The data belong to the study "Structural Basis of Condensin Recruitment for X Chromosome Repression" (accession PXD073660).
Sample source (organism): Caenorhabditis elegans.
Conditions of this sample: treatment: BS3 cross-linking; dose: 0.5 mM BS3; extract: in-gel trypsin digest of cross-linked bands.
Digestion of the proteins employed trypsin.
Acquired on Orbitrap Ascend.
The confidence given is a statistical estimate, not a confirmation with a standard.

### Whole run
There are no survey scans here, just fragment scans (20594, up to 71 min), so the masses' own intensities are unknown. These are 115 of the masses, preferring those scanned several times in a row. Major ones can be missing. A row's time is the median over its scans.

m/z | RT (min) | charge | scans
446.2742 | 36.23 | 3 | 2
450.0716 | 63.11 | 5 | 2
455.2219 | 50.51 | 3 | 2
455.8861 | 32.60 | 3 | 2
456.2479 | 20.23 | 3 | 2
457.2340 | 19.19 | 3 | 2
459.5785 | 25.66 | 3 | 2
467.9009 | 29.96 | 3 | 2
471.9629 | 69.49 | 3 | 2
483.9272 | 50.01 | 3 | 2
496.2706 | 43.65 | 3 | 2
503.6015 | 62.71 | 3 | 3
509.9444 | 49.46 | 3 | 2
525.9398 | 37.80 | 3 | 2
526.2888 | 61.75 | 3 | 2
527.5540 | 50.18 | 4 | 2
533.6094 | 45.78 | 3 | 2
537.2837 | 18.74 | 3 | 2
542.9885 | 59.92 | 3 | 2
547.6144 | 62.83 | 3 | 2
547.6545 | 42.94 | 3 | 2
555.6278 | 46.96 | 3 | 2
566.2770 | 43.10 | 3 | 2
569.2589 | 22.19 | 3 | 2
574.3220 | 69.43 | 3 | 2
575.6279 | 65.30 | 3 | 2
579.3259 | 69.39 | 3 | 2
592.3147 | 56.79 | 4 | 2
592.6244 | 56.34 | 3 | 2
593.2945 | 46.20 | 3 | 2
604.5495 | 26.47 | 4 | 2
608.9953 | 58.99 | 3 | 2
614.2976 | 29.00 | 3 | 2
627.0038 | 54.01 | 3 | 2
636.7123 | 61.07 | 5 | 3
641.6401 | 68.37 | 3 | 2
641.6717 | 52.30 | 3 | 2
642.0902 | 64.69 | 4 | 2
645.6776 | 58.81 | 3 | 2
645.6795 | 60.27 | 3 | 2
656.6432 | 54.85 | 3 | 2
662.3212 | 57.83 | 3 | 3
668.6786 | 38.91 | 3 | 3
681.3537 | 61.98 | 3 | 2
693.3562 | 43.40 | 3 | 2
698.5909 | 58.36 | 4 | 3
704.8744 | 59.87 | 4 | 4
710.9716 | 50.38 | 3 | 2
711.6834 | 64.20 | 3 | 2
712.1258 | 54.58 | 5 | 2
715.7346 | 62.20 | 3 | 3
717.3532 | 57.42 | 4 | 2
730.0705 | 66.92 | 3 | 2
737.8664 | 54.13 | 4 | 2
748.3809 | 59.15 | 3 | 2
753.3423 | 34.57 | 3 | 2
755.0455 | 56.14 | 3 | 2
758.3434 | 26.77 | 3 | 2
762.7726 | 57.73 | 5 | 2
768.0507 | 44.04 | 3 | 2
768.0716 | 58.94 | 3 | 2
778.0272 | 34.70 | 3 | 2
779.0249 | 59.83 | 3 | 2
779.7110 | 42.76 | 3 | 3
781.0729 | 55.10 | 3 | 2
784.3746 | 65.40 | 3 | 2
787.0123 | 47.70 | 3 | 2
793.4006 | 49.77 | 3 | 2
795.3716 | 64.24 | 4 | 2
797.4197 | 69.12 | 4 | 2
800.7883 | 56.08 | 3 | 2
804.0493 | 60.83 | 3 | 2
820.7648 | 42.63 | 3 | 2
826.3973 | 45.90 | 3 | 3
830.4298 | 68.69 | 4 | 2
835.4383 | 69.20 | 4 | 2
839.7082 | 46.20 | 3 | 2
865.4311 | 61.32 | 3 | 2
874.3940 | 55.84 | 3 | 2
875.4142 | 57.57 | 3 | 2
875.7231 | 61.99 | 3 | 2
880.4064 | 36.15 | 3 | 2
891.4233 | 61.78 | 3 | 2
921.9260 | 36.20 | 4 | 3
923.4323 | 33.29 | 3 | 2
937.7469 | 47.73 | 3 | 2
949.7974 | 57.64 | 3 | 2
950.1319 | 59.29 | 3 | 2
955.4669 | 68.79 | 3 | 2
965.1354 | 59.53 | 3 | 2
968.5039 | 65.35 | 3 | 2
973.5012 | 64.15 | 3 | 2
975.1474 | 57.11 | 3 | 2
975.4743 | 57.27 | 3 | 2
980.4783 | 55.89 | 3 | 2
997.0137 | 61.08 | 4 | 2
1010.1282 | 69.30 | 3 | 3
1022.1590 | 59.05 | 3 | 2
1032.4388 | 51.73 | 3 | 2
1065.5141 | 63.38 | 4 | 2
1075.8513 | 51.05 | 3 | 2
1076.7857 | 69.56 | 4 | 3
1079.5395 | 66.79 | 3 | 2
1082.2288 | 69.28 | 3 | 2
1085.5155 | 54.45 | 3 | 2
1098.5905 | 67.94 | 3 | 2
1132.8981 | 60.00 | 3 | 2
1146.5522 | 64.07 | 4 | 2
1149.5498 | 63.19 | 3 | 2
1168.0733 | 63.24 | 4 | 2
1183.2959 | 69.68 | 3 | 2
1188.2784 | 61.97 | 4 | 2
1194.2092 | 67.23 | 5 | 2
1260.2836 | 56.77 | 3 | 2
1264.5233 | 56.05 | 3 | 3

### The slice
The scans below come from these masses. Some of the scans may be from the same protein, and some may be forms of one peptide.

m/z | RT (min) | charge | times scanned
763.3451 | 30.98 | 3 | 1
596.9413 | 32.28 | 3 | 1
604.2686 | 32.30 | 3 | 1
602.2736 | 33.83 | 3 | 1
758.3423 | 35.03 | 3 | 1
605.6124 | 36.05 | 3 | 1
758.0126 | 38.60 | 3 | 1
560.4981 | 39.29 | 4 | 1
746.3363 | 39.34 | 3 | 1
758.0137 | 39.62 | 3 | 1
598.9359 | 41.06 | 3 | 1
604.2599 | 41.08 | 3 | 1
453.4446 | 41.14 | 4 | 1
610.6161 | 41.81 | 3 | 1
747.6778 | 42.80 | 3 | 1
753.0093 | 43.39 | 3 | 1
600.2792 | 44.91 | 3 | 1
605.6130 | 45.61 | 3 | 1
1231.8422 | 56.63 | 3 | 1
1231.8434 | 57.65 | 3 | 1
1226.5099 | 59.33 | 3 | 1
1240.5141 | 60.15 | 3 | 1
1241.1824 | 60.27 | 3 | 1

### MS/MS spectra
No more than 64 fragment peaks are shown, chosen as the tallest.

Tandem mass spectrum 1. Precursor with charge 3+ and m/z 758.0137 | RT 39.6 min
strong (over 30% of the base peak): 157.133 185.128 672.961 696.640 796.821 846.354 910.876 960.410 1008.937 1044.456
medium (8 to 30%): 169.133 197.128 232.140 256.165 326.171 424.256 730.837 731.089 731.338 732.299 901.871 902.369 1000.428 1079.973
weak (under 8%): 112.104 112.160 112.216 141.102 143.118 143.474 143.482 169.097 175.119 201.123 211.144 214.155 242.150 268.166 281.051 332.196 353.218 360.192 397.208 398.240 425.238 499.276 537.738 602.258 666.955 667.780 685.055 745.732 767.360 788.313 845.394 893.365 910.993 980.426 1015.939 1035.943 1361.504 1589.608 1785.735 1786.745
Possible peptides:
1) LAAPVEVEEMEGD(cam)NNRNDGR, probability 0.65
2) LAAPVEVEEMEGDNNRND(cam)GR, probability 0.05
3) none of these, probability 0.30
The site of the modification is ambiguous.
From: Condensin complex subunit dpy-26 (dpy-26, G5EGE9), if the peptide is right
Explained peaks (best match):
141.102 → AP-CO internal
157.133 → a2
169.097 → AP internal
169.133 → PV-CO internal
175.119 → y1
185.128 → b2
197.128 → PV internal
232.140 → y2
256.165 → b3
268.166 → APV internal
326.171 → PVE internal
353.218 → b4
397.208 → APVE internal
425.238 → PVEV internal
537.738 → y9 2+
602.258 → y10 2+
667.780 → y11 2+
672.961 → y17 3+
696.640 → y18 3+
732.299 → y12 2+
788.313 → y13-NH3 2+
796.821 → y13 2+
845.394 → y7
846.354 → y14 2+
901.871 → y15-H2O 2+
902.369 → y15-NH3 2+
910.876 → y15 2+
960.410 → y16 2+
1008.937 → y17 2+
1035.943 → y18-NH3 2+
1044.456 → y18 2+
1079.973 → y19 2+

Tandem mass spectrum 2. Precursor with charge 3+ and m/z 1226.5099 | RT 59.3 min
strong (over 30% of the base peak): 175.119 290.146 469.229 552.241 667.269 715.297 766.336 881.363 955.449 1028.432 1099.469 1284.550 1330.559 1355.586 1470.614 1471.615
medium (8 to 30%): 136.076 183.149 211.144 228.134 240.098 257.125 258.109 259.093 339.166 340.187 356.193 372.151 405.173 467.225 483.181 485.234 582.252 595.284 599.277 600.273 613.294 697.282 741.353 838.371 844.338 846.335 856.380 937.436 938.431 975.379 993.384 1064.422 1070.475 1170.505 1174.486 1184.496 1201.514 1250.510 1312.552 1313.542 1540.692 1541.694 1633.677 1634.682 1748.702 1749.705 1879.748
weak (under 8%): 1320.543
Possible peptides:
1) EQVQQQDVDMEPIEEMDYDAGGAAFDVDFDDR, probability 0.99
From: Condensin complex subunit dpy-26 (dpy-26, G5EGE9)
Explained peaks:
136.076 → Y immonium
175.119 → y1
183.149 → PI-CO internal
211.144 → PI internal
228.134 → QV internal
240.098 → b2-H2O
257.125 → QQ internal
258.109 → b2
259.093 → EE internal
290.146 → y2
339.166 → b3-H2O
340.187 → EPI internal
356.193 → QVQ internal
372.151 → QQD internal
405.173 → y3
467.225 → b4-H2O
469.229 → EPIE internal
485.234 → b4
552.241 → y4
595.284 → b5-H2O
600.273 → PIEEM internal
613.294 → b5
667.269 → y5
715.297 → PIEEMD internal
741.353 → b6
766.336 → y6
838.371 → b7-H2O
856.380 → b7
881.363 → y7
937.436 → b8-H2O
938.431 → b8-H2O isotope
955.449 → b8
1028.432 → y8
1070.475 → b9
1099.469 → y9
1170.505 → y10
1174.486 → y21 2+
1184.496 → b10-NH3
1201.514 → b10
1284.550 → y12
1312.552 → b11-H2O
1313.542 → b11-NH3
1330.559 → b11
1355.586 → y13
1470.614 → y14
1471.615 → y14 isotope
1540.692 → b13
1541.694 → b13 isotope
1633.677 → y15
1634.682 → y15 isotope
1748.702 → y16
1749.705 → y16 isotope
1879.748 → y17

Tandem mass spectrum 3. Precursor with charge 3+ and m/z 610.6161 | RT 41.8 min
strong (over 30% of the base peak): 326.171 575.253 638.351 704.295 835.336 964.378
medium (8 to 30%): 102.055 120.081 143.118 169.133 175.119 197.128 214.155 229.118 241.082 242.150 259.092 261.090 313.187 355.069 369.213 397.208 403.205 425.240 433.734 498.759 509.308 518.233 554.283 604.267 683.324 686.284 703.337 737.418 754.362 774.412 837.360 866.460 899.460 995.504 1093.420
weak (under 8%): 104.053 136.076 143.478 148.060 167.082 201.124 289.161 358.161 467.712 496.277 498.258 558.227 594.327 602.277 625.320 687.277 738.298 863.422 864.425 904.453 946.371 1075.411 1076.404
Possible peptides:
1) (cam)-LAAPVEVEEMEGDNNR, probability 0.70
2) none of these, probability 0.30
From: Condensin complex subunit dpy-26 (dpy-26, G5EGE9), if the peptide is right
Explained peaks:
102.055 → E immonium
104.053 → M immonium
143.118 → a1
169.133 → PV-CO internal
175.119 → y1
197.128 → PV internal
201.124 → VE-CO internal
214.155 → a2
229.118 → VE internal
241.082 → EE-H2O internal
242.150 → b2
259.092 → EE internal
261.090 → EM internal
289.161 → y2
313.187 → b3
326.171 → PVE internal
358.161 → EVE internal
397.208 → APVE internal
403.205 → y3
425.240 → PVEV internal
509.308 → b5
518.233 → y4
554.283 → PVEVE internal
558.227 → y5-NH3
575.253 → y5
638.351 → b6
683.324 → PVEVEE internal
686.284 → y6-H2O
704.295 → y6
737.418 → b7
835.336 → y7
866.460 → b8
946.371 → y8-H2O
964.378 → y8
995.504 → b9
1075.411 → y9-H2O
1076.404 → y9-H2O isotope
1093.420 → y9

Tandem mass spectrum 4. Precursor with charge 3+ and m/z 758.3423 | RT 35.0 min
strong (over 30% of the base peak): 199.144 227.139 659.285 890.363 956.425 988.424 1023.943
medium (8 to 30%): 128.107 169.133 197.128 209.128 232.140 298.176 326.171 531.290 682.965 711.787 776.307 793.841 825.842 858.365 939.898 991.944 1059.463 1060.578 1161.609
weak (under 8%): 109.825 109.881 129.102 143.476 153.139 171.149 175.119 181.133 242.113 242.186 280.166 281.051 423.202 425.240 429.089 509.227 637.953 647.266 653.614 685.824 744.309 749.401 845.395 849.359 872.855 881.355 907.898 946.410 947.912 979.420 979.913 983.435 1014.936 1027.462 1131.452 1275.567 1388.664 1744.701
Possible peptides:
1) (ac)-LAAPVEVEEM(ox)EGDNNRNDGR, probability 0.80
2) none of these, probability 0.20
From: Condensin complex subunit dpy-26 (dpy-26, G5EGE9), if the peptide is right
Explained peaks:
128.107 → a1
169.133 → PV-CO internal
175.119 → y1
197.128 → PV internal
199.144 → a2
209.128 → b2-H2O
227.139 → b2
232.140 → y2
280.166 → b3-H2O
298.176 → b3
326.171 → PVE internal
423.202 → y7 2+
425.240 → PVEV internal
509.227 → y9 2+
647.266 → y11 2+
659.285 → y17 3+
682.965 → y18 3+
711.787 → y12 2+
744.309 → y13-CH4SO 2+
776.307 → y13 2+
793.841 → y14-CH4SO 2+
825.842 → y14 2+
845.395 → y7
858.365 → y15-CH4SO 2+
881.355 → y15-H2O 2+
890.363 → y15 2+
907.898 → y16-CH4SO 2+
939.898 → y16 2+
956.425 → y17-CH4SO 2+
979.420 → y17-H2O 2+
979.913 → y17-NH3 2+
988.424 → y17 2+
991.944 → y18-CH4SO 2+
1014.936 → y18-H2O 2+
1023.943 → y18 2+
1027.462 → y19-CH4SO 2+
1059.463 → y19 2+

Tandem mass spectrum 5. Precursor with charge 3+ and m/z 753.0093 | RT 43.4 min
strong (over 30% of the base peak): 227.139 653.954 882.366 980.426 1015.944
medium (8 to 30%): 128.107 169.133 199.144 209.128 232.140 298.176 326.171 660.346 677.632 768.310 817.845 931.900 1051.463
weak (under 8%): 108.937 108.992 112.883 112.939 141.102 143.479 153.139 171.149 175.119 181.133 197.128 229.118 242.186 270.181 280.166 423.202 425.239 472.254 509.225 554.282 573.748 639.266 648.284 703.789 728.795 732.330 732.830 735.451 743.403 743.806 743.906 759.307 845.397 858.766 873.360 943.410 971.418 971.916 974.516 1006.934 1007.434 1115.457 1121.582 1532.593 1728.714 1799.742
Possible peptides:
1) (ac)-LAAPVEVEEMEGDNNRNDGR, probability 0.80
2) none of these, probability 0.20
From: Condensin complex subunit dpy-26 (dpy-26, G5EGE9), if the peptide is right
Explained peaks:
128.107 → a1
169.133 → PV-CO internal
175.119 → y1
197.128 → PV internal
199.144 → a2
209.128 → b2-H2O
227.139 → b2
229.118 → VE internal
232.140 → y2
270.181 → a3
280.166 → b3-H2O
298.176 → b3
326.171 → PVE internal
423.202 → y7 2+
425.239 → PVEV internal
509.225 → y9 2+
554.282 → PVEVE internal
573.748 → y10 2+
639.266 → y11 2+
653.954 → y17 3+
677.632 → y18 3+
703.789 → y12 2+
759.307 → y13-H2O 2+
768.310 → y13 2+
817.845 → y14 2+
845.397 → y7
873.360 → y15-H2O 2+
882.366 → y15 2+
931.900 → y16 2+
971.418 → y17-H2O 2+
971.916 → y17-NH3 2+
980.426 → y17 2+
1006.934 → y18-H2O 2+
1007.434 → y18-NH3 2+
1015.944 → y18 2+
1051.463 → y19 2+

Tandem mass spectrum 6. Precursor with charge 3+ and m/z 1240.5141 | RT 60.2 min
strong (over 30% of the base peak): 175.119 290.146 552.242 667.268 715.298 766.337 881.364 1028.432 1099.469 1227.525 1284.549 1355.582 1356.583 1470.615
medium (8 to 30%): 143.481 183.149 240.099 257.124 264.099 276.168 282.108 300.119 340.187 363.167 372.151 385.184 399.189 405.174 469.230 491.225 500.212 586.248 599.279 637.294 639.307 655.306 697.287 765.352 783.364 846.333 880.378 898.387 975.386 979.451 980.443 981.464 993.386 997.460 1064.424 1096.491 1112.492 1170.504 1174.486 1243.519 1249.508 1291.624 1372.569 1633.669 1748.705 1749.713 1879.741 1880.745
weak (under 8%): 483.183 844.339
Compared with scan 2, this peptide measures about 42.01 Da heavier. Shared peaks include scan 2's y10, y12, y13, y14, y15, y16, y17 and y21 2+. Shifted by that mass: that scan's b2 to 300.119, b5 to 655.306, b6 to 783.364, b7 to 898.387, b8 to 997.460.
Possible peptides:
1) (ac)-EQVQQQDVDMEPIEEMDYDAGGAAFDVDFDDR, probability 0.60
2) none of these, probability 0.40
From: Condensin complex subunit dpy-26 (dpy-26, G5EGE9), if the peptide is right
Explained peaks:
175.119 → y1
257.124 → QQ internal
282.108 → b2-H2O
290.146 → y2
300.119 → b2
340.187 → EPI internal
372.151 → QQD internal
385.184 → QQQ internal
399.189 → b3
405.174 → y3
469.230 → EPIE internal
500.212 → QQQD internal
552.242 → y4
637.294 → b5-H2O
655.306 → b5
667.268 → y5
715.298 → PIEEMD internal
765.352 → b6-H2O
766.337 → y6
783.364 → b6
880.378 → b7-H2O
881.364 → y7
898.387 → b7
979.451 → b8-H2O
997.460 → b8
1028.432 → y8
1099.469 → y9
1112.492 → b9
1170.504 → y10
1174.486 → y21 2+
1227.525 → y11
1243.519 → b10
1284.549 → y12
1355.582 → y13
1356.583 → y13 isotope
1372.569 → b11
1470.615 → y14
1633.669 → y15
1748.705 → y16
1749.713 → y16 isotope
1879.741 → y17
1880.745 → y17 isotope

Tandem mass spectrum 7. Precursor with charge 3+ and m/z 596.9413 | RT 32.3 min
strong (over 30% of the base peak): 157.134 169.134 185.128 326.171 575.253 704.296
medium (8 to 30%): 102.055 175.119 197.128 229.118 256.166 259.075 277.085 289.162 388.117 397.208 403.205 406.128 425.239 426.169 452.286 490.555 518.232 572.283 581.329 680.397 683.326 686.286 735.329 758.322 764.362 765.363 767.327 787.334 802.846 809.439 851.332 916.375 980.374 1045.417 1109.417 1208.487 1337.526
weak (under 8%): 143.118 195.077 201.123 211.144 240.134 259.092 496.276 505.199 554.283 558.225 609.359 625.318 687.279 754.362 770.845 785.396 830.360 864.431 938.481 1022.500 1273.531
Possible peptides:
1) LAAPVEVEEM(ox)EGDNNR, probability 0.99
From: Condensin complex subunit dpy-26 (dpy-26, G5EGE9)
Explained peaks:
102.055 → E immonium
157.134 → a2
169.134 → PV-CO internal
175.119 → y1
185.128 → b2
197.128 → PV internal
201.123 → VE-CO internal
229.118 → VE internal
240.134 → AAP internal
256.166 → b3
259.075 → EM(ox)-H2O internal
259.092 → EE internal
277.085 → EM(ox) internal
289.162 → y2
326.171 → PVE internal
388.117 → EEM(ox)-H2O internal
397.208 → APVE internal
403.205 → y3
406.128 → EEM(ox) internal
425.239 → PVEV internal
426.169 → y7 2+
452.286 → b5
505.199 → VEEM(ox) internal
518.232 → y4
554.283 → PVEVE internal
558.225 → y5-NH3
575.253 → y5
581.329 → b6
680.397 → b7
683.326 → PVEVEE internal
686.286 → y6-H2O
704.296 → y6
735.329 → y13-CH4SO 2+
758.322 → y13-H2O 2+
767.327 → y13 2+
770.845 → y14-CH4SO 2+
787.334 → y7-CH4SO
802.846 → y14 2+
809.439 → b8
851.332 → y7
916.375 → y8-CH4SO
938.481 → b9
980.374 → y8
1045.417 → y9-CH4SO
1109.417 → y9
1208.487 → y10
1273.531 → y11-CH4SO
1337.526 → y11

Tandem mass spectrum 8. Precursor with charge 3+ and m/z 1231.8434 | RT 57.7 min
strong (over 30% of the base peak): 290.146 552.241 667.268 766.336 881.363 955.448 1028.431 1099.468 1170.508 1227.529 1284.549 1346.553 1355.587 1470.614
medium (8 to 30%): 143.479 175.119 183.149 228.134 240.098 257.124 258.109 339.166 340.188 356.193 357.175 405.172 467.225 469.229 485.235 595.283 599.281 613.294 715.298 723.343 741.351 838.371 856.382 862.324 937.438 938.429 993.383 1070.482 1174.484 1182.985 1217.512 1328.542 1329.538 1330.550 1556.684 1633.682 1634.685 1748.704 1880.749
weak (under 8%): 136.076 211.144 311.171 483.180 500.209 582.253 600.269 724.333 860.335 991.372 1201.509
Relative to scan 2, this peptide measures about 16.00 Da heavier. Shared peaks include scan 2's y9, y10, y12, y13, y14, y15, y16 and y21 2+. Shifted by that mass: scan 2's b10 to 1217.512, b11 to 1346.553, b13 to 1556.684.
Possible peptides:
1) EQVQQQDVDM(ox)EPIEEMDYDAGGAAFDVDFDDR, probability 0.99
From: Condensin complex subunit dpy-26 (dpy-26, G5EGE9)
Explained peaks:
136.076 → Y immonium
175.119 → y1
183.149 → PI-CO internal
211.144 → PI internal
228.134 → QV internal
240.098 → b2-H2O
257.124 → QQ internal
258.109 → b2
290.146 → y2
339.166 → b3-H2O
340.188 → EPI internal
356.193 → QVQ internal
357.175 → b3
405.172 → y3
467.225 → b4-H2O
469.229 → EPIE internal
485.235 → b4
500.209 → QQQD internal
552.241 → y4
595.283 → b5-H2O
600.269 → PIEEM internal
613.294 → b5
667.268 → y5
715.298 → PIEEMD internal
723.343 → b6-H2O
741.351 → b6
766.336 → y6
838.371 → b7-H2O
856.382 → b7
881.363 → y7
937.438 → b8-H2O
938.429 → b8-NH3
955.448 → b8
1028.431 → y8
1070.482 → b9
1099.468 → y9
1170.508 → y10
1174.484 → y21 2+
1217.512 → b10
1227.529 → y11
1284.549 → y12
1328.542 → b11-H2O
1329.538 → b11-NH3
1330.550 → b11-NH3 isotope
1346.553 → b11
1355.587 → y13
1470.614 → y14
1556.684 → b13
1633.682 → y15
1634.685 → y15 isotope
1748.704 → y16

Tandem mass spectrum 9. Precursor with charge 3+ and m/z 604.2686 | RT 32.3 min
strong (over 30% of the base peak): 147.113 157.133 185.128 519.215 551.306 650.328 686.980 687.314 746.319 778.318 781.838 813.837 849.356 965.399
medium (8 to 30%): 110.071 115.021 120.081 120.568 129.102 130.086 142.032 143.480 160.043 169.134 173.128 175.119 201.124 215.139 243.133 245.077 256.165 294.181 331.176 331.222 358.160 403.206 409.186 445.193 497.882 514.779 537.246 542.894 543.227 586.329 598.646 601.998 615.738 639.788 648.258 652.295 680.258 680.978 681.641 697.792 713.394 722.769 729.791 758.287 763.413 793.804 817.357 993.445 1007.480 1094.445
Compared with scan 7, the neutral mass is about 21.98 Da heavier. The peaks in common include that scan's b2, b3, y1 and y3. Shifted by that mass, divided by the ion's charge: that scan's y13 2+ to 778.318, y14 2+ to 813.837.
Possible peptides:
1) LAAPVEVEEM(ox)EGDNNR and a sodium ion in place of a proton (+21.982 Da), position not fixed by the fragments, probability 0.90
From: Condensin complex subunit dpy-26 (dpy-26, G5EGE9)
Explained peaks:
157.133 → a2
175.119 → y1
185.128 → b2
256.165 → b3
403.206 → y3
519.215 → y13 3+
542.894 → y14 3+
543.227 → y14 3+ isotope
615.738 → y10 2+
648.258 → y11-CH4SO 2+
680.258 → y11 2+
697.792 → y12-CH4SO 2+
729.791 → y12 2+
746.319 → y13-CH4SO 2+
778.318 → y13 2+
781.838 → y14-CH4SO 2+
813.837 → y14 2+
817.357 → y15-CH4SO 2+
849.356 → y15 2+

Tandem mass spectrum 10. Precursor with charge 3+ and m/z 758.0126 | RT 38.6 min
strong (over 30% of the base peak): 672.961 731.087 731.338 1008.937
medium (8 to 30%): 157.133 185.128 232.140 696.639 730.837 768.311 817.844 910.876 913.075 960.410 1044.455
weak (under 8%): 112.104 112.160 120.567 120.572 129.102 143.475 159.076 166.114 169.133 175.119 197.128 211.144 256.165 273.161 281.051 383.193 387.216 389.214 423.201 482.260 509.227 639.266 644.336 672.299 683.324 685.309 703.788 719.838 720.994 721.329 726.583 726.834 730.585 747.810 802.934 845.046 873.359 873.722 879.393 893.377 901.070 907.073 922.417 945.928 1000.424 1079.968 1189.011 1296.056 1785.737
Compared with scan 7, the neutral mass is about 483.21 Da heavier. Recurring here: scan 7's b2, b3 and y1. Moved by the same mass, divided by the ion's charge: scan 7's y13 2+ to 1008.937 (y17 2+ here), y14 2+ to 1044.455 (y18 2+ here).
Possible peptides:
1) LAAPVE(cam)VEEMEGDNNRNDGR, probability 0.90
From: Condensin complex subunit dpy-26 (dpy-26, G5EGE9)
Explained peaks:
157.133 → a2
175.119 → y1
185.128 → b2
232.140 → y2
256.165 → b3
383.193 → PVE(cam) internal
423.201 → y7 2+
482.260 → PVE(cam)V internal
509.227 → y9 2+
639.266 → y11 2+
672.961 → y17 3+
696.639 → y18 3+
703.788 → y12 2+
768.311 → y13 2+
817.844 → y14 2+
910.876 → y15 2+
1000.424 → y9-NH3
1008.937 → y17 2+
1044.455 → y18 2+
1079.968 → y19 2+

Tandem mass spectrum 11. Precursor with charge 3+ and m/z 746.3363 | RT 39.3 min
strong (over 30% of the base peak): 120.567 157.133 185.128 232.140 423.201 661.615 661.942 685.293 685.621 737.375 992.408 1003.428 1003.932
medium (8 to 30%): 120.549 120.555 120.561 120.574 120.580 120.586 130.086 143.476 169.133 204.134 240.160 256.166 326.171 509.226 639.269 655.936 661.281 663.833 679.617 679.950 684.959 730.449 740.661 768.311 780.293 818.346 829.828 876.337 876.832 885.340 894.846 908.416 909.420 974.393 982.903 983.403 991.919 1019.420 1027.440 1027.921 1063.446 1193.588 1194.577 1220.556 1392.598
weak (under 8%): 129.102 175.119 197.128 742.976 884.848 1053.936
Possible peptides:
1) LAAPVEVEEMEGDNNRNDGR + a sodium ion in place of a proton (+21.982 Da) (site open), probability 0.40
2) none of these, probability 0.60
From: Condensin complex subunit dpy-26 (dpy-26, G5EGE9), if the peptide is right
Explained peaks:
157.133 → a2
175.119 → y1
185.128 → b2
232.140 → y2
256.166 → b3
423.201 → y7 2+
509.226 → y9 2+
639.269 → y11 2+
661.281 → y17 3+
661.615 → y17 3+ isotope
684.959 → y18 3+
740.661 → p-NH3 3+
768.311 → y13 2+
884.848 → y15-NH3 2+
982.903 → y17-NH3 2+
1003.428 → b18 2+
1003.932 → b18 2+ isotope
1053.936 → y19-NH3 2+
1220.556 → b11
1392.598 → b13

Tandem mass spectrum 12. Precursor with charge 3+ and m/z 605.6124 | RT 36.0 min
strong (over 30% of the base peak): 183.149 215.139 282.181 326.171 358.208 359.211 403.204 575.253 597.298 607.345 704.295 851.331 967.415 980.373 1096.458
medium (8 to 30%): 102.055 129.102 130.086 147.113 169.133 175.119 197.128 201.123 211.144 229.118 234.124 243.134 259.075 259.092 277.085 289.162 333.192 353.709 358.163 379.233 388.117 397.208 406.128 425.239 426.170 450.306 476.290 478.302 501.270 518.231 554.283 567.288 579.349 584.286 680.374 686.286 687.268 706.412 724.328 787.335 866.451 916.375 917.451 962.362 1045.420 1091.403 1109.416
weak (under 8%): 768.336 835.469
Compared with scan 7, this peptide measures about 26.01 Da heavier. The peaks in common include scan 7's y3, y4, y5, y6, y7, y7 2+, y8 and y9. Moved by the same mass: scan 7's b2 to 211.144, b3 to 282.181, b5 to 478.302, b6 to 607.345, b7 to 706.412.
Possible peptides:
1) (+26)-LAAPVEVEEM(ox)EGDNNR, probability 0.85
2) none of these, probability 0.15
From: Condensin complex subunit dpy-26 (dpy-26, G5EGE9)
Explained peaks:
102.055 → E immonium
169.133 → PV-CO internal
175.119 → y1
183.149 → a2
197.128 → PV internal
201.123 → VE-CO internal
211.144 → b2
229.118 → VE internal
259.075 → EM(ox)-H2O internal
259.092 → EE internal
277.085 → EM(ox) internal
282.181 → b3
289.162 → y2
326.171 → PVE internal
358.163 → EVE internal
379.233 → b4
388.117 → EEM(ox)-H2O internal
397.208 → APVE internal
403.204 → y3
406.128 → EEM(ox) internal
425.239 → PVEV internal
426.170 → y7 2+
450.306 → a5
478.302 → b5
518.231 → y4
554.283 → PVEVE internal
575.253 → y5
579.349 → a6
607.345 → b6
686.286 → y6-H2O
687.268 → y6-NH3
704.295 → y6
706.412 → b7
787.335 → y7-CH4SO
851.331 → y7
916.375 → y8-CH4SO
962.362 → y8-H2O
980.373 → y8
1045.420 → y9-CH4SO
1091.403 → y9-H2O
1109.416 → y9

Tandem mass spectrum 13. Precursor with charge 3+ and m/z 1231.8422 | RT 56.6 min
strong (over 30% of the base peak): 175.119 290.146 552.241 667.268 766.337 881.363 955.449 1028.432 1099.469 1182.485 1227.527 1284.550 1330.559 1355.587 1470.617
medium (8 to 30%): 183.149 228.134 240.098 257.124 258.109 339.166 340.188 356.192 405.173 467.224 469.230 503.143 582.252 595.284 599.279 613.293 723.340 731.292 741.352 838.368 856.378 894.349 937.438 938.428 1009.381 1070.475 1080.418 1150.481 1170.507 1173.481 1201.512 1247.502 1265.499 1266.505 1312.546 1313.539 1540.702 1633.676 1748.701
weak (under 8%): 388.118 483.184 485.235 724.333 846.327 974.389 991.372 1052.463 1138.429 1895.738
The same precursor as scan 8. A modification may sit on another residue here, which would move the fragments between the two sites. Shared peaks include scan 8's y9, y10, y11, y12, y13, y14, y15 and y16.
Possible peptides:
1) EQVQQQDVDMEPIEEM(ox)DYDAGGAAFDVDFDDR, probability 0.99
From: Condensin complex subunit dpy-26 (dpy-26, G5EGE9)
Explained peaks:
175.119 → y1
228.134 → QV internal
240.098 → b2-H2O
257.124 → QQ internal
258.109 → b2
290.146 → y2
339.166 → b3-H2O
340.188 → EPI internal
356.192 → QVQ internal
405.173 → y3
467.224 → b4-H2O
469.230 → EPIE internal
485.235 → b4
552.241 → y4
595.284 → b5-H2O
613.293 → b5
667.268 → y5
723.340 → b6-H2O
731.292 → PIEEM(ox)D internal
741.352 → b6
766.337 → y6
838.368 → b7-H2O
856.378 → b7
881.363 → y7
937.438 → b8-H2O
938.428 → b8-NH3
955.449 → b8
1028.432 → y8
1052.463 → b9-H2O
1070.475 → b9
1099.469 → y9
1150.481 → y21-CH4SO 2+
1170.507 → y10
1173.481 → y21-H2O 2+
1182.485 → y21 2+
1201.512 → b10
1227.527 → y11
1284.550 → y12
1313.539 → b11-NH3
1330.559 → b11
1355.587 → y13
1470.617 → y14
1540.702 → b13
1633.676 → y15
1748.701 → y16
1895.738 → y17

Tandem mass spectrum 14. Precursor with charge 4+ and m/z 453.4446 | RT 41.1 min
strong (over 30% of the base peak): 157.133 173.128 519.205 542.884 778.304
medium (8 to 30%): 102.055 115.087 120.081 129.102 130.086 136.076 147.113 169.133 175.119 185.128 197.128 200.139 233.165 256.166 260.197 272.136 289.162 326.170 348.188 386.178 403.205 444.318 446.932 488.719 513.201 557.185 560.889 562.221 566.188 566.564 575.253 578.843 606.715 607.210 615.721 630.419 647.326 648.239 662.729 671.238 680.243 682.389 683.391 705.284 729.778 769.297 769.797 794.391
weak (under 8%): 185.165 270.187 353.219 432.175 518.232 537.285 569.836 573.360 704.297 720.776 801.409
Relative to scan 7, this peptide measures about 21.95 Da heavier. The peaks in common include scan 7's b2, b3, y1, y2, y3, y4, y5 and y6. Moved by the same mass, divided by the ion's charge: scan 7's y13 2+ to 778.304.
Possible peptides:
1) LAAPVEVEEMEGDNNR, carrying a calcium ion in place of two protons (+37.947 Da) at an undetermined site, probability 0.90
From: Condensin complex subunit dpy-26 (dpy-26, G5EGE9)
Explained peaks:
102.055 → E immonium
157.133 → a2
175.119 → y1
185.128 → b2
256.166 → b3
272.136 → y2-NH3
289.162 → y2
326.170 → PVE internal
353.219 → b4
386.178 → y3-NH3
403.205 → y3
518.232 → y4
557.185 → y9-H2O 2+
566.188 → y9 2+
575.253 → y5
606.715 → y10-H2O 2+
607.210 → y10-NH3 2+
615.721 → y10 2+
671.238 → y11-H2O 2+
680.243 → y11 2+
704.297 → y6
720.776 → y12-H2O 2+
729.778 → y12 2+
769.297 → y13-H2O 2+
769.797 → y13-NH3 2+
778.304 → y13 2+

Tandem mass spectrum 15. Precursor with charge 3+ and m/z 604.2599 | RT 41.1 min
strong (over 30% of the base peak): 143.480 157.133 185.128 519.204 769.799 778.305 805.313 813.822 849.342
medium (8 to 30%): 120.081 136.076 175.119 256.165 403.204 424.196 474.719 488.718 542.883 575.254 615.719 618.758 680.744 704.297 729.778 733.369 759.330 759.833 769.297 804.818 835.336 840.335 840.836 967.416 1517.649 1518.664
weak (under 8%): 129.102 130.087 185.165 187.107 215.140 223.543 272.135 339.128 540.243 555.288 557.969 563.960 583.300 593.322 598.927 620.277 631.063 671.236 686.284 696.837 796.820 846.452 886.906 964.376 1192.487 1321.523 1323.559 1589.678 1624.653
The same neutral mass as scan 14, at another charge and at about the same time. A modification may sit on another residue here, which would move the fragments between the two sites. Shared peaks include that scan's b3, y1, y3, y5, y6, y10 2+, y12 2+ and y13 2+.
Possible peptides:
1) LAAPVEVEEMEGDNNR and a potassium ion in place of a proton (+37.956 Da), position not fixed by the fragments, probability 0.90
From: Condensin complex subunit dpy-26 (dpy-26, G5EGE9)
Explained peaks:
157.133 → a2
175.119 → y1
185.128 → b2
256.165 → b3
272.135 → y2-NH3
403.204 → y3
519.204 → y13 3+
542.883 → y14 3+
575.254 → y5
615.719 → y10 2+
671.236 → y11-H2O 2+
686.284 → y6-H2O
704.297 → y6
729.778 → y12 2+
769.297 → y13-H2O 2+
769.799 → y13-NH3 2+
778.305 → y13 2+
804.818 → y14-H2O 2+
805.313 → y14-NH3 2+
813.822 → y14 2+
835.336 → y7
840.335 → y15-H2O 2+
840.836 → y15-NH3 2+
849.342 → y15 2+
964.376 → y8

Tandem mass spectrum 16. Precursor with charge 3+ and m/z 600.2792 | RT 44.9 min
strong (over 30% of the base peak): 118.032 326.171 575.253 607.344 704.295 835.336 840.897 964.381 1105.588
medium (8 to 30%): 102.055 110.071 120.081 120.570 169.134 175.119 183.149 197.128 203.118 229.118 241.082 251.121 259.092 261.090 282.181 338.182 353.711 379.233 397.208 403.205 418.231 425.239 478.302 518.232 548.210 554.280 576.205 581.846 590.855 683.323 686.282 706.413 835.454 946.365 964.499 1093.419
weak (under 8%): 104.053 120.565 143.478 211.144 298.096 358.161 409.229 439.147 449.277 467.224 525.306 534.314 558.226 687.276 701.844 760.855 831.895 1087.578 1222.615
Relative to scan 12, the neutral mass is about 16.00 Da lighter. The peaks in common include that scan's b5, b6, b7, y1, y3, y4, y5 and y6. Shifted by that mass: scan 12's y7 to 835.336, y8 to 964.381, y9 to 1093.419.
Possible peptides:
1) (+26)-LAAPVEVEEMEGDNNR, probability 0.85
2) none of these, probability 0.15
From: Condensin complex subunit dpy-26 (dpy-26, G5EGE9)
Explained peaks:
102.055 → E immonium
104.053 → M immonium
169.134 → PV-CO internal
175.119 → y1
183.149 → a2
197.128 → PV internal
211.144 → b2
229.118 → VE internal
241.082 → EE-H2O internal
259.092 → EE internal
261.090 → EM internal
282.181 → b3
326.171 → PVE internal
358.161 → EVE internal
379.233 → b4
397.208 → APVE internal
403.205 → y3
425.239 → PVEV internal
478.302 → b5
518.232 → y4
554.280 → PVEVE internal
558.226 → y5-NH3
575.253 → y5
607.344 → b6
683.323 → PVEVEE internal
686.282 → y6-H2O
704.295 → y6
706.413 → b7
835.336 → y7
835.454 → b8
946.365 → y8-H2O
964.381 → y8
964.499 → b9
1093.419 → y9

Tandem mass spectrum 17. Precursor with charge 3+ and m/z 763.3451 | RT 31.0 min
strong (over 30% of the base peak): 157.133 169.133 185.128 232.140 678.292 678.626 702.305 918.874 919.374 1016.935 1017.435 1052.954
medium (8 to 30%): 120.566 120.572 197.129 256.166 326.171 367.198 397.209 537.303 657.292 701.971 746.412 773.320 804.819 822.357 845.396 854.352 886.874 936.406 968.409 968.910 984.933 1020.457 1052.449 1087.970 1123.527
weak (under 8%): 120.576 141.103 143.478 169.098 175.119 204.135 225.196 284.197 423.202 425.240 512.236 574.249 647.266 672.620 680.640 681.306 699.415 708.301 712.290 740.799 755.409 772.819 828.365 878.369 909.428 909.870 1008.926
Possible peptides:
1) LAAPVEVEE(cam)M(ox)EGDNNRNDGR, probability 0.35
2) LAAPVEVE(cam)EM(ox)EGDNNRNDGR, probability 0.35
3) none of these, probability 0.30
The site of the modification is ambiguous.
From: Condensin complex subunit dpy-26 (dpy-26, G5EGE9), if the peptide is right
Explained peaks (best match):
157.133 → a2
175.119 → y1
185.128 → b2
232.140 → y2
256.166 → b3
326.171 → PVE internal
397.209 → APVE internal
423.202 → y7 2+
425.240 → PVEV internal
647.266 → y11 2+
678.292 → y17 3+
678.626 → y17 3+ isotope
701.971 → y18 3+
702.305 → y18 3+ isotope
772.819 → y13-CH4SO 2+
773.320 → y13-CH4SO 2+ isotope
804.819 → y13 2+
822.357 → y14-CH4SO 2+
828.365 → y7-NH3
845.396 → y7
854.352 → y14 2+
886.874 → y15-CH4SO 2+
909.870 → y15-H2O 2+
918.874 → y15 2+
919.374 → y15 2+ isotope
936.406 → y16-CH4SO 2+
968.409 → y16 2+
968.910 → y16 2+ isotope
984.933 → y17-CH4SO 2+
1016.935 → y17 2+
1017.435 → y17 2+ isotope
1020.457 → y18-CH4SO 2+
1052.449 → y18 2+
1052.954 → y18 2+ isotope
1087.970 → y19 2+

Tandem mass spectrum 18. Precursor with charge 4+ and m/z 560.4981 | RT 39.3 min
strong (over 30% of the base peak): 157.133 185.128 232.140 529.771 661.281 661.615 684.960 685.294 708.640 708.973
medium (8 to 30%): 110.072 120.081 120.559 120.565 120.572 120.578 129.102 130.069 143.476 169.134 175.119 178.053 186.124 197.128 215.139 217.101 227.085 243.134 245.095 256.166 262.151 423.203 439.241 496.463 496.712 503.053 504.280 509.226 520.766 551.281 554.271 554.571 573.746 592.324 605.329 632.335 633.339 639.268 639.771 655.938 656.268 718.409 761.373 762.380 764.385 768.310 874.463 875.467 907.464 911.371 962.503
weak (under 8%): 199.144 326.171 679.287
Possible peptides:
1) LAAPVEVEEMEGDNNRNDGR with an aluminium ion in place of three protons (+23.958 Da); the site is not settled, probability 0.40
2) none of these, probability 0.60
From: Condensin complex subunit dpy-26 (dpy-26, G5EGE9), if the peptide is right
Explained peaks:
157.133 → a2
175.119 → y1
185.128 → b2
232.140 → y2
256.166 → b3
423.203 → y7 2+
509.226 → y9 2+
573.746 → y10 2+
639.268 → y11 2+
639.771 → y11 2+ isotope
768.310 → y13 2+

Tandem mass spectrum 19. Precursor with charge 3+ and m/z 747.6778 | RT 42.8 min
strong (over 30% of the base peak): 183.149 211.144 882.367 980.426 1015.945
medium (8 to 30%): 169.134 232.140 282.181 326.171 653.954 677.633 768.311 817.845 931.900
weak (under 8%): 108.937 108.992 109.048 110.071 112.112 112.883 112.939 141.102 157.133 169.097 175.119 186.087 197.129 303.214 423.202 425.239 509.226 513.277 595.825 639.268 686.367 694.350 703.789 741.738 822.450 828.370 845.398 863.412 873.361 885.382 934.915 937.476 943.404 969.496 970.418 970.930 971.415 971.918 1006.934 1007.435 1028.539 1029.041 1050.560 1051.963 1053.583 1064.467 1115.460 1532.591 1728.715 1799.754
Compared with scan 10, this peptide measures about 31.00 Da lighter. Shared peaks include scan 10's y1, y2, y7 2+, y9 2+, y11 2+, y12 2+, y13 2+ and y14 2+.
Possible peptides:
1) (+26)-LAAPVEVEEMEGDNNRNDGR, probability 0.75
2) none of these, probability 0.25
From: Condensin complex subunit dpy-26 (dpy-26, G5EGE9), if the peptide is right
Explained peaks:
112.112 → a1
141.102 → AP-CO internal
169.097 → AP internal
169.134 → PV-CO internal
175.119 → y1
183.149 → a2
197.129 → PV internal
211.144 → b2
232.140 → y2
282.181 → b3
326.171 → PVE internal
423.202 → y7 2+
425.239 → PVEV internal
509.226 → y9 2+
639.268 → y11 2+
653.954 → y17 3+
677.633 → y18 3+
703.789 → y12 2+
768.311 → y13 2+
817.845 → y14 2+
828.370 → y7-NH3
845.398 → y7
873.361 → y15-H2O 2+
882.367 → y15 2+
931.900 → y16 2+
943.404 → y8-NH3
971.415 → y17-H2O 2+
971.918 → y17-NH3 2+
980.426 → y17 2+
1006.934 → y18-H2O 2+
1007.435 → y18-NH3 2+
1015.945 → y18 2+

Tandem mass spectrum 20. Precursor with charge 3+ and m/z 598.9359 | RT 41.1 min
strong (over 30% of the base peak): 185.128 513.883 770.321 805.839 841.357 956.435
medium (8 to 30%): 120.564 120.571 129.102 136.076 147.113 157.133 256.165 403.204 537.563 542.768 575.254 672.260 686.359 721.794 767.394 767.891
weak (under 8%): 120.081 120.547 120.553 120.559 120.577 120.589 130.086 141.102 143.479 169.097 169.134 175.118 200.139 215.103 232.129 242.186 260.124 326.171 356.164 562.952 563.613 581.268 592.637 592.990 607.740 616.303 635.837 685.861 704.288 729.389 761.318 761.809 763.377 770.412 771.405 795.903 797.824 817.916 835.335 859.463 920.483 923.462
Against scan 9, the neutral mass is about 16.00 Da lighter. Recurring here: that scan's b2, b3, y1 and y3. Moved by the same mass, divided by the ion's charge: that scan's y10 2+ to 607.740, y11 2+ to 672.260, y12 2+ to 721.794, y13 2+ to 770.321, y13 3+ to 513.883.
Possible peptides:
1) LAAPVEVEEMEGDNNR plus a sodium ion in place of a proton (+21.982 Da), site not determined, probability 0.90
From: Condensin complex subunit dpy-26 (dpy-26, G5EGE9)
Explained peaks:
141.102 → AP-CO internal
157.133 → a2
169.097 → AP internal
175.118 → y1
185.128 → b2
256.165 → b3
326.171 → PVE internal
403.204 → y3
513.883 → y13 3+
537.563 → y14 3+
575.254 → y5
607.740 → y10 2+
672.260 → y11 2+
721.794 → y12 2+
761.318 → y13-H2O 2+
761.809 → y13-NH3 2+
770.321 → y13 2+
805.839 → y14 2+
835.335 → y7
841.357 → y15 2+

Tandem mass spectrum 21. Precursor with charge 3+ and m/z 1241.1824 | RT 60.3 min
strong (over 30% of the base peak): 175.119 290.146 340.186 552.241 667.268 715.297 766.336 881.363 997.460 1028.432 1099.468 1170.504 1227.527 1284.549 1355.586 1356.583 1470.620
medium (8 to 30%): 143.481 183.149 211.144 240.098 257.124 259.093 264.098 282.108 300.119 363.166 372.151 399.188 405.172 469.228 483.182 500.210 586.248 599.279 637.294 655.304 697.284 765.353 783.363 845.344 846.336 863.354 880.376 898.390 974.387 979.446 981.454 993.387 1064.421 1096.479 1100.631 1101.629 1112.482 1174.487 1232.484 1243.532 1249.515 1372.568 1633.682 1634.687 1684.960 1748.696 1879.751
Relative to scan 8, this peptide measures about 28.02 Da heavier. The peaks in common include scan 8's y10, y11, y12, y13, y14, y15, y16 and y21 2+.
Possible peptides:
1) (me2)-EQVQQQDVDM(ox)EPIEEMDYDAGGAAFDVDFDDR, probability 0.90
From: Condensin complex subunit dpy-26 (dpy-26, G5EGE9)
Explained peaks:
175.119 → y1
183.149 → PI-CO internal
211.144 → PI internal
257.124 → QQ internal
259.093 → EE internal
290.146 → y2
340.186 → EPI internal
372.151 → QQD internal
405.172 → y3
469.228 → EPIE internal
500.210 → QQQD internal
552.241 → y4
667.268 → y5
715.297 → PIEEMD internal
766.336 → y6
863.354 → y7-H2O
881.363 → y7
1028.432 → y8
1099.468 → y9
1170.504 → y10
1174.487 → y21 2+
1227.527 → y11
1284.549 → y12
1355.586 → y13
1356.583 → b11-H2O
1470.620 → y14
1633.682 → y15
1634.687 → y15 isotope
1748.696 → y16
1879.751 → y17

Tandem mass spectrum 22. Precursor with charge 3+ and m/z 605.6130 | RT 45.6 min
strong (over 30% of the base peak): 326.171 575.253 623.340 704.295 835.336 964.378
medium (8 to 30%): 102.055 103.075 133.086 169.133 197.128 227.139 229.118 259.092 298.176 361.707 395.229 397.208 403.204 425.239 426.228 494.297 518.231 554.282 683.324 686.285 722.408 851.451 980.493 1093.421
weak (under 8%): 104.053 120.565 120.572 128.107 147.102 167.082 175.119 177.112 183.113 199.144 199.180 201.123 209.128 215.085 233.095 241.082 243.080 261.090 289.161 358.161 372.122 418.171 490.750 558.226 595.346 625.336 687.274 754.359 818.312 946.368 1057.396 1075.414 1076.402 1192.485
Relative to scan 15, the neutral mass is about 4.06 Da heavier. Shared peaks include that scan's y1, y3, y5, y6, y7 and y8.
Possible peptides:
1) (ac)-LAAPVEVEEMEGDNNR, probability 0.85
2) none of these, probability 0.15
From: Condensin complex subunit dpy-26 (dpy-26, G5EGE9)
Explained peaks:
102.055 → E immonium
104.053 → M immonium
128.107 → a1
169.133 → PV-CO internal
175.119 → y1
197.128 → PV internal
199.144 → a2
201.123 → VE-CO internal
209.128 → b2-H2O
227.139 → b2
229.118 → VE internal
233.095 → EM-CO internal
241.082 → EE-H2O internal
243.080 → EM-H2O internal
259.092 → EE internal
261.090 → EM internal
289.161 → y2
298.176 → b3
326.171 → PVE internal
358.161 → EVE internal
395.229 → b4
397.208 → APVE internal
403.204 → y3
418.171 → y7 2+
425.239 → PVEV internal
494.297 → b5
518.231 → y4
554.282 → PVEVE internal
558.226 → y5-NH3
575.253 → y5
595.346 → a6
623.340 → b6
683.324 → PVEVEE internal
686.285 → y6-H2O
687.274 → y6-NH3
704.295 → y6
722.408 → b7
818.312 → y7-NH3
835.336 → y7
851.451 → b8
946.368 → y8-H2O
964.378 → y8
980.493 → b9
1075.414 → y9-H2O
1076.402 → y9-NH3
1093.421 → y9
1192.485 → y10

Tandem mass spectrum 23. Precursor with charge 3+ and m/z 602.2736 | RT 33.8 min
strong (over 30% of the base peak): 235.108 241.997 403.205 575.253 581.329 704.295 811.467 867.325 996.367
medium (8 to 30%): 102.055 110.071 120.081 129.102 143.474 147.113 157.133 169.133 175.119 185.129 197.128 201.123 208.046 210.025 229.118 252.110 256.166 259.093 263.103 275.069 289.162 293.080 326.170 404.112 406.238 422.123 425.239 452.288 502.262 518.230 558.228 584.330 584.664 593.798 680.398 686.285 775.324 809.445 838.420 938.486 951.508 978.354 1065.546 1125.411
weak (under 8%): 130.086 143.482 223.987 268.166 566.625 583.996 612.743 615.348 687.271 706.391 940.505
Relative to scan 14, this peptide measures about 5.95 Da lighter. The peaks in common include that scan's b2, b3, y1, y2, y3, y4, y5 and y6. Shifted by that mass, divided by the ion's charge: scan 14's y10 2+ to 612.743, y13 2+ to 775.324.
Possible peptides:
1) LAAPVEVEEM(diox)EGDNNR, probability 0.90
From: Condensin complex subunit dpy-26 (dpy-26, G5EGE9)
Explained peaks:
102.055 → E immonium
157.133 → a2
169.133 → PV-CO internal
175.119 → y1
185.129 → b2
197.128 → PV internal
201.123 → VE-CO internal
229.118 → VE internal
256.166 → b3
259.093 → EE internal
268.166 → APV internal
275.069 → EM(diox)-H2O internal
289.162 → y2
293.080 → EM(diox) internal
326.170 → PVE internal
403.205 → y3
404.112 → EEM(diox)-H2O internal
422.123 → EEM(diox) internal
425.239 → PVEV internal
452.288 → b5
518.230 → y4
558.228 → y5-NH3
575.253 → y5
581.329 → b6
612.743 → y10 2+
680.398 → b7
686.285 → y6-H2O
687.271 → y6-NH3
704.295 → y6
775.324 → y13 2+
809.445 → b8
867.325 → y7
938.486 → b9
978.354 → y8-H2O
996.367 → y8
1125.411 → y9

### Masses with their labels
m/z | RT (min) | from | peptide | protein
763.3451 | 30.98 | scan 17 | LAAPVEVEE(cam)M(ox)EGDNNRNDGR (only a guess) | dpy-26, if the peptide is right
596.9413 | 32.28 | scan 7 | LAAPVEVEEM(ox)EGDNNR | dpy-26
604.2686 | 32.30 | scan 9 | LAAPVEVEEM(ox)EGDNNR, carrying a sodium ion in place of a proton (+21.982 Da) at an undetermined site | dpy-26
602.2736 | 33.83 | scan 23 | LAAPVEVEEM(diox)EGDNNR | dpy-26
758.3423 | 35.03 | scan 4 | (ac)-LAAPVEVEEM(ox)EGDNNRNDGR (uncertain) | dpy-26, if the peptide is right
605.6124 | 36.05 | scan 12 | (+26)-LAAPVEVEEM(ox)EGDNNR | dpy-26
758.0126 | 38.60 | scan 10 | LAAPVE(cam)VEEMEGDNNRNDGR | dpy-26
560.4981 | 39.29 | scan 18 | LAAPVEVEEMEGDNNRNDGR + an aluminium ion in place of three protons (+23.958 Da) (site open) (only a guess) | dpy-26, if the peptide is right
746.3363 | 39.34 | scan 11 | LAAPVEVEEMEGDNNRNDGR, carrying a sodium ion in place of a proton (+21.982 Da) at an undetermined site (only a guess) | dpy-26, if the peptide is right
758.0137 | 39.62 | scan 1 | LAAPVEVEEMEGD(cam)NNRNDGR (uncertain) | dpy-26, if the peptide is right
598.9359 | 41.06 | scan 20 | LAAPVEVEEMEGDNNR with a sodium ion in place of a proton (+21.982 Da); the site is not settled | dpy-26
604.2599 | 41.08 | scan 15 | LAAPVEVEEMEGDNNR, carrying a potassium ion in place of a proton (+37.956 Da) at an undetermined site | dpy-26
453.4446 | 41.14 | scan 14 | LAAPVEVEEMEGDNNR + a calcium ion in place of two protons (+37.947 Da) (site open) | dpy-26
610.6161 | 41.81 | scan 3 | (cam)-LAAPVEVEEMEGDNNR (uncertain) | dpy-26, if the peptide is right
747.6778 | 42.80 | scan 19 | (+26)-LAAPVEVEEMEGDNNRNDGR (uncertain) | dpy-26, if the peptide is right
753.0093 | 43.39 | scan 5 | (ac)-LAAPVEVEEMEGDNNRNDGR (uncertain) | dpy-26, if the peptide is right
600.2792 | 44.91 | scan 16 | (+26)-LAAPVEVEEMEGDNNR | dpy-26
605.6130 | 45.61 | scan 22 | (ac)-LAAPVEVEEMEGDNNR | dpy-26
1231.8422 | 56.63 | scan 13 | EQVQQQDVDMEPIEEM(ox)DYDAGGAAFDVDFDDR | dpy-26
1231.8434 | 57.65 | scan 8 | EQVQQQDVDM(ox)EPIEEMDYDAGGAAFDVDFDDR | dpy-26
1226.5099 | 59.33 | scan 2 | EQVQQQDVDMEPIEEMDYDAGGAAFDVDFDDR | dpy-26
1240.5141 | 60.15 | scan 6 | (ac)-EQVQQQDVDMEPIEEMDYDAGGAAFDVDFDDR (uncertain) | dpy-26, if the peptide is right
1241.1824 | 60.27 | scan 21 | (me2)-EQVQQQDVDM(ox)EPIEEMDYDAGGAAFDVDFDDR | dpy-26

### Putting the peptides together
- Scans 2, 7, 8, 9, 10, 12, 13, 14, 15, 16, 20, 21, 22 and 23: 3 peptides of Condensin complex subunit dpy-26 (dpy-26, G5EGE9). These scans cover residues 633-684 of its 1263 residues. Scans 1, 3, 4, 5, 6, 11, 17, 18 and 19 may belong here too.